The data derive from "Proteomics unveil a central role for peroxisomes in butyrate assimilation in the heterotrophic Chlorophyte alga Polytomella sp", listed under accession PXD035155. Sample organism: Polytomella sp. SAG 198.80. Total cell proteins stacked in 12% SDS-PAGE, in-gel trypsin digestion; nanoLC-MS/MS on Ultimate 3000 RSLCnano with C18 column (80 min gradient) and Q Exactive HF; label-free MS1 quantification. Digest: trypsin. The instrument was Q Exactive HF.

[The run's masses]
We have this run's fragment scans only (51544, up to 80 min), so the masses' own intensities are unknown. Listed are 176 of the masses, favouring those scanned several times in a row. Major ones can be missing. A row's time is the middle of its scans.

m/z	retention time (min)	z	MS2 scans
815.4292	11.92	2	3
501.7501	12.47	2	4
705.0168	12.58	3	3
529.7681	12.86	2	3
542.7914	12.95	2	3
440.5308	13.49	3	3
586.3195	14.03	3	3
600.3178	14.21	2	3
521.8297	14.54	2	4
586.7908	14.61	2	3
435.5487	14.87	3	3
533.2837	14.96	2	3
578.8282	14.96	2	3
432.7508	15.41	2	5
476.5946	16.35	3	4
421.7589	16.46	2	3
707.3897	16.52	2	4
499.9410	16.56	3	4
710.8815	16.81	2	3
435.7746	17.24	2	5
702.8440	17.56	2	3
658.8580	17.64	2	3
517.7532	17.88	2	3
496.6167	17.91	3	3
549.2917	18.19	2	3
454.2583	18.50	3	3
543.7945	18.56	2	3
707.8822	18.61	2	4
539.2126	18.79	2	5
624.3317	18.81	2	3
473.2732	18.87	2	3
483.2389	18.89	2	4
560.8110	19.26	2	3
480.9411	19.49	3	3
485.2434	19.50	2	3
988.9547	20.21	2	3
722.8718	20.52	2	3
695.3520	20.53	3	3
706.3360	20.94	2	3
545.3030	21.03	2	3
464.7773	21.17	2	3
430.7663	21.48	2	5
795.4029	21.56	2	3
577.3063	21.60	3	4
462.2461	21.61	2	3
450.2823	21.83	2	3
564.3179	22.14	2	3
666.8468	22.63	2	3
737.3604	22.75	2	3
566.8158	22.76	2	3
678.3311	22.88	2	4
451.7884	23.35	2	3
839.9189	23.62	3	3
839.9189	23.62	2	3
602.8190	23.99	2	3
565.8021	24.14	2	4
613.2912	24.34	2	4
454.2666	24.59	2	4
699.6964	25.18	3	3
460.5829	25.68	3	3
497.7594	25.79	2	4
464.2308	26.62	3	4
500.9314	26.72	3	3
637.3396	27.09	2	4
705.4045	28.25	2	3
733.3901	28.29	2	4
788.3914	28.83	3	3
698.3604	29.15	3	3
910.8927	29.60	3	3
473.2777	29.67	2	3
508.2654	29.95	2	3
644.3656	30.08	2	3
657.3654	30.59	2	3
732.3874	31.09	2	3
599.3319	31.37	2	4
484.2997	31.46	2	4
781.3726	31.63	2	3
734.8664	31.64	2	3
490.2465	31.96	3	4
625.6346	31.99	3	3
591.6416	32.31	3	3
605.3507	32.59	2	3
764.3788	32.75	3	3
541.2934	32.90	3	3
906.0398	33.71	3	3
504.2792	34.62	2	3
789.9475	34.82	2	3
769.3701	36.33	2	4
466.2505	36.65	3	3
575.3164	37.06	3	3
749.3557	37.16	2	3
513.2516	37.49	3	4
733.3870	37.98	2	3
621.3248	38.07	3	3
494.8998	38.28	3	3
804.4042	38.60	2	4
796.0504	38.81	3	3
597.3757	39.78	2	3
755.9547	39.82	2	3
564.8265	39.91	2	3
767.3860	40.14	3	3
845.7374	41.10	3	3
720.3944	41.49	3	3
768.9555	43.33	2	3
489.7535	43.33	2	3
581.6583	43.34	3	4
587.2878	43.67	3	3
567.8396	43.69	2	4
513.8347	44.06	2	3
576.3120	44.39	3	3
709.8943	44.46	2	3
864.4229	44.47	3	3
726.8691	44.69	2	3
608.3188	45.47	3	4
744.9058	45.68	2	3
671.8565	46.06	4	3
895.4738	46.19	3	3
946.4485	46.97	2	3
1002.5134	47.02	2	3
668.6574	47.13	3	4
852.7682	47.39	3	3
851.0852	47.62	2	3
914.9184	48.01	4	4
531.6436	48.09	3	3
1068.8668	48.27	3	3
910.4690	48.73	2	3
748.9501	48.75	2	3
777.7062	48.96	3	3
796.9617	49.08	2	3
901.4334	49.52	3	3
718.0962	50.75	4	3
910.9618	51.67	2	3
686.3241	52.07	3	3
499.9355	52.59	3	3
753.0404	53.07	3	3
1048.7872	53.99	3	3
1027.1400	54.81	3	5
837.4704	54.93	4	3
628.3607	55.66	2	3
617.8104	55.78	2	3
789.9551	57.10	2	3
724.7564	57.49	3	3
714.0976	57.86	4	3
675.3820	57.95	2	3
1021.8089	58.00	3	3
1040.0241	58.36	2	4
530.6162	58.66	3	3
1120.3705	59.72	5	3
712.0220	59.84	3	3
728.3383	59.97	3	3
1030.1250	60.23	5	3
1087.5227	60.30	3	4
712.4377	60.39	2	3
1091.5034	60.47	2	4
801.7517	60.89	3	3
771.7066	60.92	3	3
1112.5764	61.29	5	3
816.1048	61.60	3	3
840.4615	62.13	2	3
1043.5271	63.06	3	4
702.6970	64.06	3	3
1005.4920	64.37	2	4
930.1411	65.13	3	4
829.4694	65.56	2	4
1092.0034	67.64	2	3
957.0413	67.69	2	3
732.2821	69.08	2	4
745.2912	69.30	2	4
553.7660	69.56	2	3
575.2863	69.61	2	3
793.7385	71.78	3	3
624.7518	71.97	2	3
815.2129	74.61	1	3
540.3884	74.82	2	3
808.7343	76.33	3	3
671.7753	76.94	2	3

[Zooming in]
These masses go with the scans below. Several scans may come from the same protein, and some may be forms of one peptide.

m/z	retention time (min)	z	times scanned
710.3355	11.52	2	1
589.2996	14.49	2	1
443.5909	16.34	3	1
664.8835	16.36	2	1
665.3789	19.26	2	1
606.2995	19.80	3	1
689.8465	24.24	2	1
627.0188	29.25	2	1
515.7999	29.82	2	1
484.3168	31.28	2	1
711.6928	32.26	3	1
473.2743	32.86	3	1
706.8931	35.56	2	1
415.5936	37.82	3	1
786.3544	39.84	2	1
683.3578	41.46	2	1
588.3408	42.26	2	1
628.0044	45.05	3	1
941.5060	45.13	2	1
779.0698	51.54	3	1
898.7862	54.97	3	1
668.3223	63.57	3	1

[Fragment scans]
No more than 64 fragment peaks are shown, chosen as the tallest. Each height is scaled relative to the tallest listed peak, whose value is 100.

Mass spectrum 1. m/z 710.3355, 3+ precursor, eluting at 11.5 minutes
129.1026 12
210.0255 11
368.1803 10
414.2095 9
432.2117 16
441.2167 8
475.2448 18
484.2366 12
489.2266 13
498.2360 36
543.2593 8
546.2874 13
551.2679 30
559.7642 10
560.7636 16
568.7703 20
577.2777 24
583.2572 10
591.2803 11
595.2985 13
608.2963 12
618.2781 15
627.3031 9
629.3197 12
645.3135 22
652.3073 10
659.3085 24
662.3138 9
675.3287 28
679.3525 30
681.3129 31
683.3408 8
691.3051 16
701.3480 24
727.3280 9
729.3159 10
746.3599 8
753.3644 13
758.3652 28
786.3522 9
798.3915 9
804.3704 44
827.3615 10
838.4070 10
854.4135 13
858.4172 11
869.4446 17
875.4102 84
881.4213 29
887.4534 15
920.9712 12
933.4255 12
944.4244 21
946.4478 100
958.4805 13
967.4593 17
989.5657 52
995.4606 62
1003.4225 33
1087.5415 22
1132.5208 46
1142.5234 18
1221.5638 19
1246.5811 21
Fragment matches: y4 = 475.24; y5 = 546.29; y6 = 675.33; y7 = 804.37; y8 = 875.41; y9 = 946.45; y10 = 1132.52; y11 = 1246.58; b3 = 414.21; b4 = 551.27; b5 = 652.31; b6 = 753.36; b7 = 881.42; b7++ = 441.22; b8 = 995.46; b8++ = 498.24; b9++ = 591.28; b11++ = 662.31; y1-H2O = 129.10; y7-H2O = 786.35; b6-H2O++ = 368.18; b7-H2O++ = 432.21; b8-H2O++ = 489.23; b10-NH3++ = 618.28
Top hit: RQEHTTQNWAAEEAQEAK selected as M+2 (confident)

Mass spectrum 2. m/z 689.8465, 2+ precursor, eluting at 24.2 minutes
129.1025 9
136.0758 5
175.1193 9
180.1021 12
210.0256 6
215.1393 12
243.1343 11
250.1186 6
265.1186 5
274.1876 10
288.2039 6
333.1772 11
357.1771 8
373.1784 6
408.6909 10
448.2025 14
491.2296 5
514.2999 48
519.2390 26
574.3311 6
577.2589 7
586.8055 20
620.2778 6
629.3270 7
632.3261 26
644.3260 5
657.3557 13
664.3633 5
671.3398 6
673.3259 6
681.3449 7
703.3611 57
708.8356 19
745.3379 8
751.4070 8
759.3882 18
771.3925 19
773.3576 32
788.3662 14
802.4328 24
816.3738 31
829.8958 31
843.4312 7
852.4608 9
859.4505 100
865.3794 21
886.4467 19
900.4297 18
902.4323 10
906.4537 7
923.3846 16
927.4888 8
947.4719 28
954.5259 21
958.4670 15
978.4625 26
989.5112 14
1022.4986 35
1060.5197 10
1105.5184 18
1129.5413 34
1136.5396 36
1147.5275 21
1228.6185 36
Fragment matches: y3 = 333.18; y4 = 448.20; y5 = 519.24; y6 = 632.33; y7 = 703.36; y8 = 802.43; y9 = 859.45; y10 = 1022.50; y11 = 1136.54; b2 = 243.13; b3 = 357.18; b5 = 577.26; y1-H2O = 129.10; b8-NH3 = 843.43; a2 = 215.14; Y immonium = 136.08
Top hit: LENYGVALADADK (confident)

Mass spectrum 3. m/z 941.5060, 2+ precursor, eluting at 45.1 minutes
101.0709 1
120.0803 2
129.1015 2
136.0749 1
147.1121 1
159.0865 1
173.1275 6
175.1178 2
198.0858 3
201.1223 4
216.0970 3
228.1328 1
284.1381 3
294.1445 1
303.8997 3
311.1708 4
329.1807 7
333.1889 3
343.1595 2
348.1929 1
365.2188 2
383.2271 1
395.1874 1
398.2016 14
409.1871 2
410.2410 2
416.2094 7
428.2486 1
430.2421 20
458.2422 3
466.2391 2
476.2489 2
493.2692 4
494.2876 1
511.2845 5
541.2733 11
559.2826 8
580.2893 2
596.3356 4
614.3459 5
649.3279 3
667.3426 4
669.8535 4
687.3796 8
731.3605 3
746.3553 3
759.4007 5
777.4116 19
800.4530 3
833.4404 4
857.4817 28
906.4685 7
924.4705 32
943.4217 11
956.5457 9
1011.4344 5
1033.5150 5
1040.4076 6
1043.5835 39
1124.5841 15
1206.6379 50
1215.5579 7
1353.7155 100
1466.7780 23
Fragment matches: y1 = 147.11; y2 = 333.19; y3 = 430.24; y4 = 559.28; y5 = 687.38; y6 = 800.45; y7 = 857.48; y8 = 956.55; y9 = 1043.58; y10 = 1206.64; y11 = 1353.72; y12 = 1466.78; y13++ = 777.41; b2 = 201.12; b3 = 329.18; b4 = 416.21; y1-H2O = 129.10; y4-H2O = 541.27; b3-H2O = 311.17; b4-H2O = 398.20; b5-H2O = 511.28; a2 = 173.13; internal QS-H2O = 198.09; internal QS = 216.10; internal VQ = 228.13; internal PW = 284.14; internal VQSI = 428.25; internal QSIF = 476.25; Q immonium = 101.07; F immonium = 120.08; Y immonium = 136.07
Top hit: TVQSIFYSVGLKEPWK (confident)

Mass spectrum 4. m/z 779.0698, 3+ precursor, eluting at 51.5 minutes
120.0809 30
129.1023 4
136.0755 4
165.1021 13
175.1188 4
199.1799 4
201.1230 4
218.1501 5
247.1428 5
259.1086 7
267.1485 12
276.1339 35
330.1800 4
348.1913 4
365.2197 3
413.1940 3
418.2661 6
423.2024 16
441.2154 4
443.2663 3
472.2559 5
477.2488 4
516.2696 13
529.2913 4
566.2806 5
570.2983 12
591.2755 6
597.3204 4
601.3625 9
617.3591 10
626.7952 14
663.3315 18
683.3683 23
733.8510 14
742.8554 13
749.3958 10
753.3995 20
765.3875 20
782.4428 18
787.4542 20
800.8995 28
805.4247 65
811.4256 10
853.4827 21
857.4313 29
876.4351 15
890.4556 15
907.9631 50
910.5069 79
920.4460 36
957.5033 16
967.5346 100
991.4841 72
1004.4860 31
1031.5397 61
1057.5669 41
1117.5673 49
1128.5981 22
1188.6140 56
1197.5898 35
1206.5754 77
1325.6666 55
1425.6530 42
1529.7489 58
Fragment matches: y1 = 175.12; y5 = 617.36; y7 = 805.42; y8 = 920.45; y9 = 991.48; y12 = 1206.58; y20++ = 1004.49; b5 = 570.30; b7 = 782.44; b8 = 853.48; b9 = 910.51; b10 = 1057.57; b10++ = 529.29; b11 = 1128.60; b16 = 1529.75; b16++ = 765.39; y11-H2O++ = 566.28; internal SL = 201.12; internal AGF = 276.13; F immonium = 120.08
Top hit: RLGENIVAGFAGSAADGMSLLER selected as M+1 (confident)

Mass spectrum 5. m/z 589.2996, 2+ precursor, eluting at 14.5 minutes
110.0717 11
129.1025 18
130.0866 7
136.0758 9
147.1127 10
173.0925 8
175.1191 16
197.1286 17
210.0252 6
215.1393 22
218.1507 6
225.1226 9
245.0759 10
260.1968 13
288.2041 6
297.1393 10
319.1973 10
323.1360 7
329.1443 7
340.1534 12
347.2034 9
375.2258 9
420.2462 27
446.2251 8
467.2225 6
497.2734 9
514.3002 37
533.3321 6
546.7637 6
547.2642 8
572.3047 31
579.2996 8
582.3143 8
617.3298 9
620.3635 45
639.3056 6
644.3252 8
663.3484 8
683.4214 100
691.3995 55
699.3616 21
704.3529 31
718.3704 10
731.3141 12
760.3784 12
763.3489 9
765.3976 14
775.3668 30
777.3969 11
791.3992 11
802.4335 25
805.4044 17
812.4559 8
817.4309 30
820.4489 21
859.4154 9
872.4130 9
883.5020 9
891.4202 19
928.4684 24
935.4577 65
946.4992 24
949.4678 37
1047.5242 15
Fragment matches: y1 = 147.11; y2 = 218.15; y3 = 319.20; y4 = 420.25; y5 = 533.33; y6 = 620.36; y7 = 691.40; y8 = 820.45; y9 = 935.46; b8 = 859.42; y1-H2O = 129.10; y1-NH3 = 130.09; y8-H2O = 802.43; b2-H2O = 225.12; b3-H2O = 340.15; a2 = 215.14
Top hit: ELDEASITTAK (confident)

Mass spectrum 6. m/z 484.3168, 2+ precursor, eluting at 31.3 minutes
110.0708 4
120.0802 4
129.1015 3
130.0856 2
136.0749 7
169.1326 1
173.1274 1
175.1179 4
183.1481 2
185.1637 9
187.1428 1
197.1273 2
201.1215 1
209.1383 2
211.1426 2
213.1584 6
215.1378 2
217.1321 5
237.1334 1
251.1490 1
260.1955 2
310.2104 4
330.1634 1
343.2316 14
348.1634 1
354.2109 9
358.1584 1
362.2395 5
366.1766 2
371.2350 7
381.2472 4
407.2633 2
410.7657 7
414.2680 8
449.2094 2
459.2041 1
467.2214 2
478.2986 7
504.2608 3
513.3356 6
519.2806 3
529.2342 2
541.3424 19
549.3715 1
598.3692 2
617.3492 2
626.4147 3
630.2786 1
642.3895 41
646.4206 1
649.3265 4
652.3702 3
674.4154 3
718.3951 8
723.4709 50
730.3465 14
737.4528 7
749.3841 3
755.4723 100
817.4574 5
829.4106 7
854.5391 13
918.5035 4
Fragment matches: y1 = 175.12; y3 = 371.24; y5 = 541.34; y6 = 642.39; y7 = 755.47; y8 = 854.54; b2 = 213.16; y3-NH3 = 354.21; a2 = 185.16; internal PV-CO = 169.13; internal LP-CO = 183.15; internal LT-CO = 187.14; internal PV = 197.13; internal LP = 211.14; internal LT = 215.14; internal LPV = 310.21
Top hit: IVLTGLPVR (probable)

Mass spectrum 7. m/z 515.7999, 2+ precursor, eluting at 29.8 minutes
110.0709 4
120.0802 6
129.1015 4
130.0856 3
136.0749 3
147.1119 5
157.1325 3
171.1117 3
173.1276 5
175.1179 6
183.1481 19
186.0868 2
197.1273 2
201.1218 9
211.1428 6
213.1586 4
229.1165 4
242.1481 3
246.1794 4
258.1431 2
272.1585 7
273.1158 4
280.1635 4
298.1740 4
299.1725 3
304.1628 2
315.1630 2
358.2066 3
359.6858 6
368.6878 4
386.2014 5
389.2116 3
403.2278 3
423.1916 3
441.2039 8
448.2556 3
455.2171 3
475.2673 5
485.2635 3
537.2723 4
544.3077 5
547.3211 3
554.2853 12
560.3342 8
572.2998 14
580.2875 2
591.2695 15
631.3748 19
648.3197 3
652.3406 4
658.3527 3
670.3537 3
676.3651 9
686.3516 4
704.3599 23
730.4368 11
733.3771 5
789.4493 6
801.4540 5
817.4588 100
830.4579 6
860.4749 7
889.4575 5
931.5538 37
Fragment matches: y1 = 147.11; y4 = 448.26; y5 = 547.32; y6 = 676.37; y7 = 789.45; b2 = 171.11; b3 = 242.15; y1-H2O = 129.10; y1-NH3 = 130.09; y6-H2O = 658.35
Top hit: VAALEVGLMK (probable)

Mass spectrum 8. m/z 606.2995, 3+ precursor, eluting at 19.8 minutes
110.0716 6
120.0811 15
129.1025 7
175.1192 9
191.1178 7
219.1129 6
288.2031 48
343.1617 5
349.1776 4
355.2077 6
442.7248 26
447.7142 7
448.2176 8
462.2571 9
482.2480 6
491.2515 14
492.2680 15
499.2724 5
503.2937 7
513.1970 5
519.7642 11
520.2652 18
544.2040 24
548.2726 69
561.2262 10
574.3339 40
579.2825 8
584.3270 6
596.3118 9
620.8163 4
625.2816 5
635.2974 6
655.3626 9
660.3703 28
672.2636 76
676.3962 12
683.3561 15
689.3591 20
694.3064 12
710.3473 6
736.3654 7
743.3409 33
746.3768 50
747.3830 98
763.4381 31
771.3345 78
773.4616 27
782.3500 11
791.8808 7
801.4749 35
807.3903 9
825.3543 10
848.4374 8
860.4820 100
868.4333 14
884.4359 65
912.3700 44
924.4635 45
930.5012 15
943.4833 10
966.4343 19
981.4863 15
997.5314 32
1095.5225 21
Fragment matches: y1 = 175.12; y2 = 288.20; y6 = 660.37; y7 = 773.46; y8 = 860.48; y9 = 997.53; y9++ = 499.27; y12++ = 620.82; b2 = 219.11; a2 = 191.12; H immonium = 110.07; F immonium = 120.08
Top hit: FAQETGDAHSLSAVDIR (confident)

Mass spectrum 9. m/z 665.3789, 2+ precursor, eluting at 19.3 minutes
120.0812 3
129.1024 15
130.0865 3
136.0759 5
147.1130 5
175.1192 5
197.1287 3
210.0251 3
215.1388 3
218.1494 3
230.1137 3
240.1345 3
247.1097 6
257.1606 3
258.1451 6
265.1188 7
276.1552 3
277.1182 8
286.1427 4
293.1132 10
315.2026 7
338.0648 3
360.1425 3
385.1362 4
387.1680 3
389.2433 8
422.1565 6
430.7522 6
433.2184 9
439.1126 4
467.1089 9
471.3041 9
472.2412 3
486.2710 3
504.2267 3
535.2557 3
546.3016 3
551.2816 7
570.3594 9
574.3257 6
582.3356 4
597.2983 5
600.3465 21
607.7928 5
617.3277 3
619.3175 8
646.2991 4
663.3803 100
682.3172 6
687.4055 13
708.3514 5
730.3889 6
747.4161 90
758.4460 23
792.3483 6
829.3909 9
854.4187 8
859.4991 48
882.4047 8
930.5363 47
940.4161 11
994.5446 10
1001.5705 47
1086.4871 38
Fragment matches: y1 = 175.12; y5 = 574.33; y6 = 687.41; y7 = 758.45; y8 = 859.50; y9 = 930.54; y10 = 1001.57; y2-NH3 = 257.16
Top hit: LSQAATAIQTAVR (confident)

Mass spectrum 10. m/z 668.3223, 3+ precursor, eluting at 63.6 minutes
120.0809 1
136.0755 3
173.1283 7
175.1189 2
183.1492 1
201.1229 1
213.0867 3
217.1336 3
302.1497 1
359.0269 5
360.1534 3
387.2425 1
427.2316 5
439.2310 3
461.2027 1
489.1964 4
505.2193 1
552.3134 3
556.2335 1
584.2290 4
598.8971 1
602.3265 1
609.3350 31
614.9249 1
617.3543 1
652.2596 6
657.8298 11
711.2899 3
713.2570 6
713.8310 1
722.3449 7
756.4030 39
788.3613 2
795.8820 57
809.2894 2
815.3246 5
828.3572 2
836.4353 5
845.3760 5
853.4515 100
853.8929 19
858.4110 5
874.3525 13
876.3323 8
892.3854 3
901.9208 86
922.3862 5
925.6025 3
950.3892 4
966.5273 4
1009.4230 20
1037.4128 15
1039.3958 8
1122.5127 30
Fragment matches: y1 = 175.12; y3 = 439.23; y4 = 552.31; y5 = 609.34; y6 = 756.40; y7 = 853.45; y7++ = 427.23; y8 = 966.53; y11++ = 722.34; y12++ = 795.88; y14++ = 901.92; b2 = 201.12; b6 = 711.29; b7 = 874.35; b8 = 1037.41; y7-NH3 = 836.44; y11-NH3++ = 713.83; a2 = 173.13; a8 = 1009.42; internal PD = 213.09; internal PFG = 302.15; internal PDF = 360.15; F immonium = 120.08; Y immonium = 136.08
Top hit: SLPDFEYYLPFGLTYR plus a sodium ion in place of a proton (+21.982 Da), site not determined (probable)

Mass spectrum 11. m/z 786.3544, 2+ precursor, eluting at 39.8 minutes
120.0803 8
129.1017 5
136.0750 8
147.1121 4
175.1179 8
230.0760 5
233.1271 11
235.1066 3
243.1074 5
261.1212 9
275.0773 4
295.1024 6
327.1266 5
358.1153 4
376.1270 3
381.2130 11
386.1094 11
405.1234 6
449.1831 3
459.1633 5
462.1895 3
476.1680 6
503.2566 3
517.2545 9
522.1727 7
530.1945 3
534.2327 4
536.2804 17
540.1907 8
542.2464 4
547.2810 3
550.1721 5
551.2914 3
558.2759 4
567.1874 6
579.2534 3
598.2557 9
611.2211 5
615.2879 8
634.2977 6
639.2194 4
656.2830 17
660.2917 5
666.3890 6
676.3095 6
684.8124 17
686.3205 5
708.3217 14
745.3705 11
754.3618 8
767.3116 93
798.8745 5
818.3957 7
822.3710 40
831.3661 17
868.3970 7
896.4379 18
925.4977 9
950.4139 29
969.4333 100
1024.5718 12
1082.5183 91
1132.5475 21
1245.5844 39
Fragment matches: y1 = 175.12; y4 = 536.28; y6 = 708.32; y7 = 822.37; y8 = 969.43; y9 = 1082.52; y10 = 1245.58; b2 = 230.08; b3 = 327.13; internal PY-CO = 233.13; internal PY = 261.12; F immonium = 120.08; Y immonium = 136.08
Top hit: DNPYLFNGDFVDR (confident)

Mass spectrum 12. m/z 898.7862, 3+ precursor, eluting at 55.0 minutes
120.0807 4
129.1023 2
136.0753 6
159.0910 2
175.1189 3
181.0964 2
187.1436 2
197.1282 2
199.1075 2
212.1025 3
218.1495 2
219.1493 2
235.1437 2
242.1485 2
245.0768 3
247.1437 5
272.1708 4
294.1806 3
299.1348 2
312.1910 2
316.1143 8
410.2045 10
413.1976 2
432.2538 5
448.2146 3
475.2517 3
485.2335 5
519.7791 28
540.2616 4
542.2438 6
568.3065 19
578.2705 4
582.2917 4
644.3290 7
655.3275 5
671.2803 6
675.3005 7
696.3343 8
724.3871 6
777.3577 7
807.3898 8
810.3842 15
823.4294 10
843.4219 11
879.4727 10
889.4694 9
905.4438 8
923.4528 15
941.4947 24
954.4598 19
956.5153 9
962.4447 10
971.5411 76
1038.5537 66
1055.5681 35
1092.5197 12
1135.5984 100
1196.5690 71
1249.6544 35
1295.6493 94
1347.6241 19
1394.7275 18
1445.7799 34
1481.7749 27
Fragment matches: y1 = 175.12; y4 = 432.25; y6 = 644.33; y9 = 941.49; y10 = 1038.55; y10++ = 519.78; y11 = 1135.60; y11++ = 568.31; y12 = 1249.65; b2 = 247.14; b3 = 410.20; a2 = 219.15; internal SLPD = 413.20; F immonium = 120.08; Y immonium = 136.08
Top hit: FVYVPDLEGYYVNPPPSLPDSLGR (probable)

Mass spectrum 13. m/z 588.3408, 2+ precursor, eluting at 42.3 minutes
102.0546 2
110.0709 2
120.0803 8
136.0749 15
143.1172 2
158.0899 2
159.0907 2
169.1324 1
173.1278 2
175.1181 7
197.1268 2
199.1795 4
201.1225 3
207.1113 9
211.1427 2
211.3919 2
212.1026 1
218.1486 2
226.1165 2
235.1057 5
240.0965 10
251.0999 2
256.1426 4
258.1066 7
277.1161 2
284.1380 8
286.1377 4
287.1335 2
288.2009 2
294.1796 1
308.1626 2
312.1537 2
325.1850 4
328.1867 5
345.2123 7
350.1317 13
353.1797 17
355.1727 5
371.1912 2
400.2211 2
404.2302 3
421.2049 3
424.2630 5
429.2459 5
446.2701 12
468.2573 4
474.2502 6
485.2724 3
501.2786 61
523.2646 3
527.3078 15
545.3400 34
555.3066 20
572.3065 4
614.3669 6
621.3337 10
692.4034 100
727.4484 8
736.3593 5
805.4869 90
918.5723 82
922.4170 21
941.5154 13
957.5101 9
Fragment matches: y1 = 175.12; y2 = 288.20; y4 = 446.27; y5 = 545.34; y6 = 692.40; y7 = 805.49; y8 = 918.57; b2 = 258.11; b3 = 371.19; y1-NH3 = 158.09; y4-NH3 = 429.25; b2-H2O = 240.10; b3-H2O = 353.18; a1 = 102.05; internal VT-CO = 173.13; internal VT = 201.12; F immonium = 120.08
Top hit: EQLLFVTGLR (confident)

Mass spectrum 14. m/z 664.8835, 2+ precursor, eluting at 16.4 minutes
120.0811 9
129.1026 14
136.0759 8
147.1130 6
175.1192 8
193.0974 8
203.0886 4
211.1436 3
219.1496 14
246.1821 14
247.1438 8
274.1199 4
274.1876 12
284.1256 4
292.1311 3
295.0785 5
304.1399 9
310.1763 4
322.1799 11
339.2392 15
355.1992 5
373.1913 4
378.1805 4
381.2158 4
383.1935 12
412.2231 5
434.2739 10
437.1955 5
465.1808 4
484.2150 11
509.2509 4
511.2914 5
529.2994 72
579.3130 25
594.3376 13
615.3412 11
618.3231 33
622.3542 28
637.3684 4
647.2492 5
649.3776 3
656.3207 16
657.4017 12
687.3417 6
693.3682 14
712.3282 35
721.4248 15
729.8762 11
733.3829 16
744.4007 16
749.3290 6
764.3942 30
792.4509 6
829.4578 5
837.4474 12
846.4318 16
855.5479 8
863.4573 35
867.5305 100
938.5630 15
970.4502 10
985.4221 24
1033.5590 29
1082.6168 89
Fragment matches: y1 = 147.11; y2 = 246.18; y5 = 529.30; y6 = 657.40; y8 = 867.53; y8++ = 434.27; y9 = 938.56; y11 = 1082.62; y12++ = 615.34; b2 = 247.14; y1-H2O = 129.10; y5-H2O = 511.29; b4-H2O = 373.19; a2 = 219.15; internal FGS-H2O = 274.12; internal PAD = 284.13; internal FGS = 292.13; internal PLK = 339.24; internal PADV = 383.19; internal PLKPAD = 622.35; F immonium = 120.08
Top hit: VFGSAPLKPADVK (confident)

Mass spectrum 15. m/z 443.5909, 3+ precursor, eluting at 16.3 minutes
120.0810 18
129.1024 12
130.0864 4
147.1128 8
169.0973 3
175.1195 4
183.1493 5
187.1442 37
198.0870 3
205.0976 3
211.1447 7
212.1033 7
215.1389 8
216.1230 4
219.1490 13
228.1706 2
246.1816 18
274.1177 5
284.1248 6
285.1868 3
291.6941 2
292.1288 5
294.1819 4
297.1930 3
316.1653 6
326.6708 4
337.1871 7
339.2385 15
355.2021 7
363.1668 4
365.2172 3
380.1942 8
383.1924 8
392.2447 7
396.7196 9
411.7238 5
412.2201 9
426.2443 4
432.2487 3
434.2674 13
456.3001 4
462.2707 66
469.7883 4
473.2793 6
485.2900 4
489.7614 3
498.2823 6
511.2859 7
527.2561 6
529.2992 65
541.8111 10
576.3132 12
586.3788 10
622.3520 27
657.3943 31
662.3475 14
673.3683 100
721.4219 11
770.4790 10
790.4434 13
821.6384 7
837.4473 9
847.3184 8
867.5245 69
The same neutral mass as scan 14, in a different charge state and at about the same time. The peaks in common include scan 14's y1, y2, y5, y6, y8 and y8++.
Fragment matches: y1 = 147.11; y2 = 246.18; y4 = 432.25; y5 = 529.30; y6 = 657.39; y7 = 770.48; y8 = 867.52; y8++ = 434.27; y9++ = 469.79; y11++ = 541.81; y1-H2O = 129.10; y1-NH3 = 130.09; y2-H2O = 228.17; y5-H2O = 511.29; a2 = 219.15; internal FGS-H2O = 274.12; internal PAD = 284.12; internal FGS = 292.13; internal KPA = 297.19; internal PLK = 339.24; internal FGSA = 363.17; internal PADV = 383.19; internal KPAD = 412.22; F immonium = 120.08
Top hit: VFGSAPLKPADVK (confident)

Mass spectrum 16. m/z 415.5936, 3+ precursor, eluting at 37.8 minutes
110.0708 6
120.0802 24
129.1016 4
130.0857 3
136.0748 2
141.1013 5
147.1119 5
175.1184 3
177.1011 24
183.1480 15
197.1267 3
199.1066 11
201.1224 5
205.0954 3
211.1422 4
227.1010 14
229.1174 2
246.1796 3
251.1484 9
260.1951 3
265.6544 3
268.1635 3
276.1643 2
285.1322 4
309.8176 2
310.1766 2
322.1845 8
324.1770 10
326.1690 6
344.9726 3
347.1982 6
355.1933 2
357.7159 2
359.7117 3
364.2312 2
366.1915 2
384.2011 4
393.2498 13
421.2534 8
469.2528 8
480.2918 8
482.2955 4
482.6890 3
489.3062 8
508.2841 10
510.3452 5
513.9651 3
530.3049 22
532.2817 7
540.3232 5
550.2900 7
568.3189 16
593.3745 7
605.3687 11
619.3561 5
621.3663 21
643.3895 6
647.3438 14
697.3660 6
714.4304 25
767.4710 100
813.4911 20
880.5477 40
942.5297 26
Fragment matches: y1 = 147.11; y2 = 260.20; y7 = 767.47; y8 = 880.55; y9++ = 489.31; b3 = 268.16; y1-H2O = 129.10; y1-NH3 = 130.09; a2 = 141.10; internal PIGS = 355.19; internal LLH = 364.23; H immonium = 110.07
Top hit: APVPIGSLLHLK (confident)

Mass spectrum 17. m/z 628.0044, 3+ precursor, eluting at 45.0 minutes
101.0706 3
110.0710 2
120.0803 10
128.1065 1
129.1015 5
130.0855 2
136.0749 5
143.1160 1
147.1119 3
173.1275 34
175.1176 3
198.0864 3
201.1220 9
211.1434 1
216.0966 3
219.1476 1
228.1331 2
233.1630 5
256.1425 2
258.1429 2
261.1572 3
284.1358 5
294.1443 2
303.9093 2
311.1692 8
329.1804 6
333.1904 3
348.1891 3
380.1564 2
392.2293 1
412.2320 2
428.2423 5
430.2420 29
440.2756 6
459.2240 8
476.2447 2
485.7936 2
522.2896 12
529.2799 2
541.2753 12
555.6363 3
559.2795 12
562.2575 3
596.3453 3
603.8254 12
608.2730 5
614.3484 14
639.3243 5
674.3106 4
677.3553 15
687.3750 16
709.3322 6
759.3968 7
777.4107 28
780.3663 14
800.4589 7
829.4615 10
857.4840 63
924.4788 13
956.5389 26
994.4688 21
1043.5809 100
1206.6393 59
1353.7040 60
The same neutral mass as scan 3, in a different charge state and at about the same time. The peaks in common include scan 3's y5, y6, y7, y8, y9, y10, y11 and y13++.
Fragment matches: y1 = 147.11; y2 = 333.19; y3 = 430.24; y4 = 559.28; y5 = 687.38; y6 = 800.46; y7 = 857.48; y8 = 956.54; y9 = 1043.58; y9++ = 522.29; y10 = 1206.64; y10++ = 603.83; y11 = 1353.70; y11++ = 677.36; y13++ = 777.41; b2 = 201.12; b3 = 329.18; y1-H2O = 129.10; y1-NH3 = 130.09; y3-H2O = 412.23; y4-H2O = 541.28; b3-H2O = 311.17; a2 = 173.13; internal QS-H2O = 198.09; internal QS = 216.10; internal VQ = 228.13; internal IF-CO = 233.16; internal PW-CO = 256.14; internal KE = 258.14; internal IF = 261.16; internal PW = 284.14; internal SIF = 348.19; internal QSIF = 476.24; Q immonium = 101.07; F immonium = 120.08; Y immonium = 136.07
Top hit: TVQSIFYSVGLKEPWK (confident)

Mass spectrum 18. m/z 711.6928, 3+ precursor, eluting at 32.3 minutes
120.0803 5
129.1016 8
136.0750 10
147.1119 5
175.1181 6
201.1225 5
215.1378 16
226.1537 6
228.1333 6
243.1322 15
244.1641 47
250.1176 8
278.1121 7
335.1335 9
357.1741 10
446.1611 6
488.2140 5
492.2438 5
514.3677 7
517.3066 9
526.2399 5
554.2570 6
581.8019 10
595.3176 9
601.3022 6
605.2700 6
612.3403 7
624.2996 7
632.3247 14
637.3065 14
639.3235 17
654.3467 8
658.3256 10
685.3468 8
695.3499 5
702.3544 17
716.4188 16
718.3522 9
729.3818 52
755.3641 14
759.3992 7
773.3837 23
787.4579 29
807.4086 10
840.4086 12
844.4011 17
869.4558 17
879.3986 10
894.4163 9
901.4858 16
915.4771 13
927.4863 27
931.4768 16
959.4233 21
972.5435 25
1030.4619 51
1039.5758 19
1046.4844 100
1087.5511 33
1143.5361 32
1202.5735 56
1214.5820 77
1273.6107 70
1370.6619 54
Compared with scan 2, this peptide measures about 754.38 Da heavier. Recurring here: scan 2's b2 and b3. Moved by the same mass: that scan's y3 to 1087.55 (y10 here), y4 to 1202.57 (y11 here), y5 to 1273.61 (y12 here).
Fragment matches: y1 = 147.11; y2 = 244.16; y5 = 601.30; y6 = 702.35; y7 = 773.38; y8 = 901.49; y10 = 1087.55; y11 = 1202.57; y12 = 1273.61; y12++ = 637.31; y14++ = 729.38; y16++ = 807.41; b2 = 243.13; b3 = 357.17; b9 = 931.48; b10 = 1046.48; y1-H2O = 129.10; y2-H2O = 226.15; y6-NH3 = 685.35; b6-H2O = 658.33; b12-H2O = 1214.58; a2 = 215.14; internal GVA = 228.13; internal NY-CO = 250.12; internal NY = 278.11; internal NYG = 335.13; Y immonium = 136.08
Top hit: LENYGVALADADKATELDPK (confident)

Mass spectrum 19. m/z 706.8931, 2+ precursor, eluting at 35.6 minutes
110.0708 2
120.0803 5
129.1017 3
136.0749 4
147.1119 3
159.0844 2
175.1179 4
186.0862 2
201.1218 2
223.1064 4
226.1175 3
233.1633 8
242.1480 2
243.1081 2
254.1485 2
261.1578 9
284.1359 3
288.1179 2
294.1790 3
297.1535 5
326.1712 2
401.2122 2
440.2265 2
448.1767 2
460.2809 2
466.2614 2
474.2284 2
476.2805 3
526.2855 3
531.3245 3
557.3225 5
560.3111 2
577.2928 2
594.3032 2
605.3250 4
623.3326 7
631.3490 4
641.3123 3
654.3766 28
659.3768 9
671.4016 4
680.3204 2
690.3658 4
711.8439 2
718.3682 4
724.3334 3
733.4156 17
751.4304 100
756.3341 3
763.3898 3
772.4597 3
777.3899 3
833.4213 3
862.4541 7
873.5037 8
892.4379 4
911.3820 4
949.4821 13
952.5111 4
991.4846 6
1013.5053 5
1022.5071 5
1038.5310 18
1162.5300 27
Fragment matches: y1 = 147.11; y4 = 460.28; y5 = 557.32; y6 = 654.38; y7 = 751.43; y10 = 1038.53; b2 = 261.16; b9 = 952.51; y1-H2O = 129.10; y7-H2O = 733.42; y8-H2O = 862.45; a2 = 233.16; internal LS = 201.12; internal SAE = 288.12; internal PPPAL = 476.28; internal PPPALE = 605.33; F immonium = 120.08
Top hit: LFLSAEPPPALEK selected as M+1 (confident)

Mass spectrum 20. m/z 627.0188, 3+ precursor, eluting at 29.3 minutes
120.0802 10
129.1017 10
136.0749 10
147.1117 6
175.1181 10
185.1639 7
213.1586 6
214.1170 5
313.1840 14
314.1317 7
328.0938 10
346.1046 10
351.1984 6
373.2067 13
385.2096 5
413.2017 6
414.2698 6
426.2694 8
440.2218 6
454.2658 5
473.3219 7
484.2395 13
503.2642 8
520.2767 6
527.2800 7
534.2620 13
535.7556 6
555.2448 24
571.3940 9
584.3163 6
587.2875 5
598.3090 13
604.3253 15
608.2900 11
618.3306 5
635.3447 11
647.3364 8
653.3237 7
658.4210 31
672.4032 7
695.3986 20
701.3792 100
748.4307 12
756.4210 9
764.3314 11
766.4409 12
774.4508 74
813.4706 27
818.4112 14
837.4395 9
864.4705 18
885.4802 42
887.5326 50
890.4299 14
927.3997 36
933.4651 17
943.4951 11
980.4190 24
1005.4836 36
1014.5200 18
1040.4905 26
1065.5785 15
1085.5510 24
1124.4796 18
Fragment matches: y1 = 147.11; y6 = 604.33; y7 = 701.38; y7++ = 351.20; y9 = 943.50; y10 = 1014.52; b6 = 695.40; b10 = 1065.58; y1-H2O = 129.10; y6-NH3 = 587.29; y12-NH3++ = 584.32
Top hit: LQKDPLVAAELPTDVAAK (probable)

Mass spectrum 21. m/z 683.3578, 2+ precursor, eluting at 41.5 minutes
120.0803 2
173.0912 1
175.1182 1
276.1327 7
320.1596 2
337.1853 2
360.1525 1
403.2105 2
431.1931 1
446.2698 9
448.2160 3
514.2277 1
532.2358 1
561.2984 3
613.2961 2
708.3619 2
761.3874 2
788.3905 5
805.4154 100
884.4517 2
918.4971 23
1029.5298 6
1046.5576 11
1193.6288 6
Fragment matches: y1 = 175.12; y7 = 805.42; y7++ = 403.21; y8 = 918.50; y11 = 1193.63; b2 = 173.09; b6 = 561.30; y7-NH3 = 788.39
Top hit: TATSSLSRVC[Carbamidomethyl]AGR (unlikely)

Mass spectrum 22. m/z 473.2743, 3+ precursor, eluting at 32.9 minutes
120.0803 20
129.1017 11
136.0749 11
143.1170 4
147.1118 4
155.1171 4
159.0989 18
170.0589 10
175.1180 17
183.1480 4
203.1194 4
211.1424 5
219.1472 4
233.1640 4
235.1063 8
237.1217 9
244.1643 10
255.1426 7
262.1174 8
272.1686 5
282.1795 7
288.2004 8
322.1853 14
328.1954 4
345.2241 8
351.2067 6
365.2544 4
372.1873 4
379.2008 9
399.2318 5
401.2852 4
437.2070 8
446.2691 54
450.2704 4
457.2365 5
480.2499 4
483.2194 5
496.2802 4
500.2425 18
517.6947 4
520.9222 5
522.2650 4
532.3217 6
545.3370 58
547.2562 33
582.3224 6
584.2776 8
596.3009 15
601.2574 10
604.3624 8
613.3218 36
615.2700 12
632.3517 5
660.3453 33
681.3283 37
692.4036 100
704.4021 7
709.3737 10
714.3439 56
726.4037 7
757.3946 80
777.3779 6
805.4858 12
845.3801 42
Against scan 13, this peptide measures about 242.13 Da heavier. Shared peaks include that scan's y1, y2, y4, y5, y6 and y7. Moved by the same mass: scan 13's b2 to 500.24 (b4 here), b3 to 613.32 (b5 here).
Fragment matches: y1 = 175.12; y2 = 288.20; y3 = 345.22; y4 = 446.27; y5 = 545.34; y6 = 692.40; y7 = 805.49; b3 = 372.19; b4 = 500.24; b5 = 613.32; b6 = 726.40; y3-NH3 = 328.20; b4-NH3 = 483.22; b5-NH3 = 596.30; F immonium = 120.08
Top hit: NKEQLLFVTGLR (confident)

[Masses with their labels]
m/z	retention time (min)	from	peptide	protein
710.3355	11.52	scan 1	RQEHTTQNWAAEEAQEAK selected as M+2	PIN domain-containing protein (A0A7S0YFH1)
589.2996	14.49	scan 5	ELDEASITTAK	Uncharacterized protein (A0A7S0V447)
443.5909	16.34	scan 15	VFGSAPLKPADVK	Uncharacterized protein (A0A7S0YAP9)
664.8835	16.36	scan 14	VFGSAPLKPADVK	Uncharacterized protein (A0A7S0YAP9)
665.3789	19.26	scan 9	LSQAATAIQTAVR	Myosin motor domain-containing protein (A0A7S0YH57)
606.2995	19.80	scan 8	FAQETGDAHSLSAVDIR	PIN domain-containing protein (A0A7S0YFH1)
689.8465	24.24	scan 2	LENYGVALADADK	protein-serine/threonine phosphatase (A0A7S0V1I2)
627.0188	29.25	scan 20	LQKDPLVAAELPTDVAAK	Uncharacterized protein (A0A7S0V1N6)
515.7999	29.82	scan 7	VAALEVGLMK	Uncharacterized protein (A0A7S0YRN1)
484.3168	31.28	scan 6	IVLTGLPVR	Ribosome biogenesis protein BMS1/TSR1 C-terminal domain-containing protein (A0A7S0VFX9)
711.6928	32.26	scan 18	LENYGVALADADKATELDPK	protein-serine/threonine phosphatase (A0A7S0V1I2)
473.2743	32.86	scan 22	NKEQLLFVTGLR	Ribosome biogenesis protein BMS1/TSR1 C-terminal domain-containing protein (A0A7S0VFX9)
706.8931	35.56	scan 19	LFLSAEPPPALEK selected as M+1	Uncharacterized protein (A0A7S0YRN1)
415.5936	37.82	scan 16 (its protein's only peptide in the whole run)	APVPIGSLLHLK	HotDog ACOT-type domain-containing protein (A0A7S0V8N1) (rests on one peptide)
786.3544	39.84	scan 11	DNPYLFNGDFVDR	protein-serine/threonine phosphatase (A0A7S0V1I2)
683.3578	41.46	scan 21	TATSSLSRVC[Carbamidomethyl]AGR (only a guess)	Uncharacterized protein (A0A7S0V447), if the peptide is right
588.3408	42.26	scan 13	EQLLFVTGLR	Ribosome biogenesis protein BMS1/TSR1 C-terminal domain-containing protein (A0A7S0VFX9)
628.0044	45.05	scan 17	TVQSIFYSVGLKEPWK	Uncharacterized protein (A0A7S0YAP9)
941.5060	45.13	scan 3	TVQSIFYSVGLKEPWK	Uncharacterized protein (A0A7S0YAP9)
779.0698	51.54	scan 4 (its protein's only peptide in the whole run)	RLGENIVAGFAGSAADGMSLLER selected as M+1	Uncharacterized protein (A0A7S0V3D0) (rests on one peptide)
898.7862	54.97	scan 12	FVYVPDLEGYYVNPPPSLPDSLGR	Uncharacterized protein (A0A7S0V447)
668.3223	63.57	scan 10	SLPDFEYYLPFGLTYR with a sodium ion in place of a proton (+21.982 Da); the site is not settled	Uncharacterized protein (A0A7S0YAP9)

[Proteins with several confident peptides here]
- Scans 1 and 8: 2 peptides of PIN domain-containing protein (PPAR00522_LOCUS3905, A0A7S0YFH1, Polytomella parva). These scans cover residues 93-109 and 287-304 of its 320 residues.
- Scans 2, 11 and 18: 3 peptides of protein-serine/threonine phosphatase (PPAR00522_LOCUS8211, A0A7S0V1I2, Polytomella parva). These scans cover residues 110-129 and 302-314 of its 536 residues.
- Scans 3, 10, 14, 15 and 17: 3 peptides of Uncharacterized protein (PPAR00522_LOCUS2474, A0A7S0YAP9, Polytomella parva). These scans cover residues 7-22, 28-43 and 96-108 of its 121 residues.
- Scans 5 and 12: 2 peptides of Uncharacterized protein (PPAR00522_LOCUS12532, A0A7S0V447, Polytomella parva). These scans cover residues 25-48 and 199-209 of its 297 residues. Scan 21 may belong here too.
- Scans 6, 13 and 22: 3 peptides of Ribosome biogenesis protein BMS1/TSR1 C-terminal domain-containing protein (PPAR00522_LOCUS19716, A0A7S0VFX9, Polytomella parva). These scans cover residues 308-319 and 442-450 of its 529 residues.
- Scans 7 and 19: 2 peptides of Uncharacterized protein (PPAR00522_LOCUS20518, A0A7S0YRN1, Polytomella parva). These scans cover residues 1410-1419 and 2099-2111 of its 2604 residues.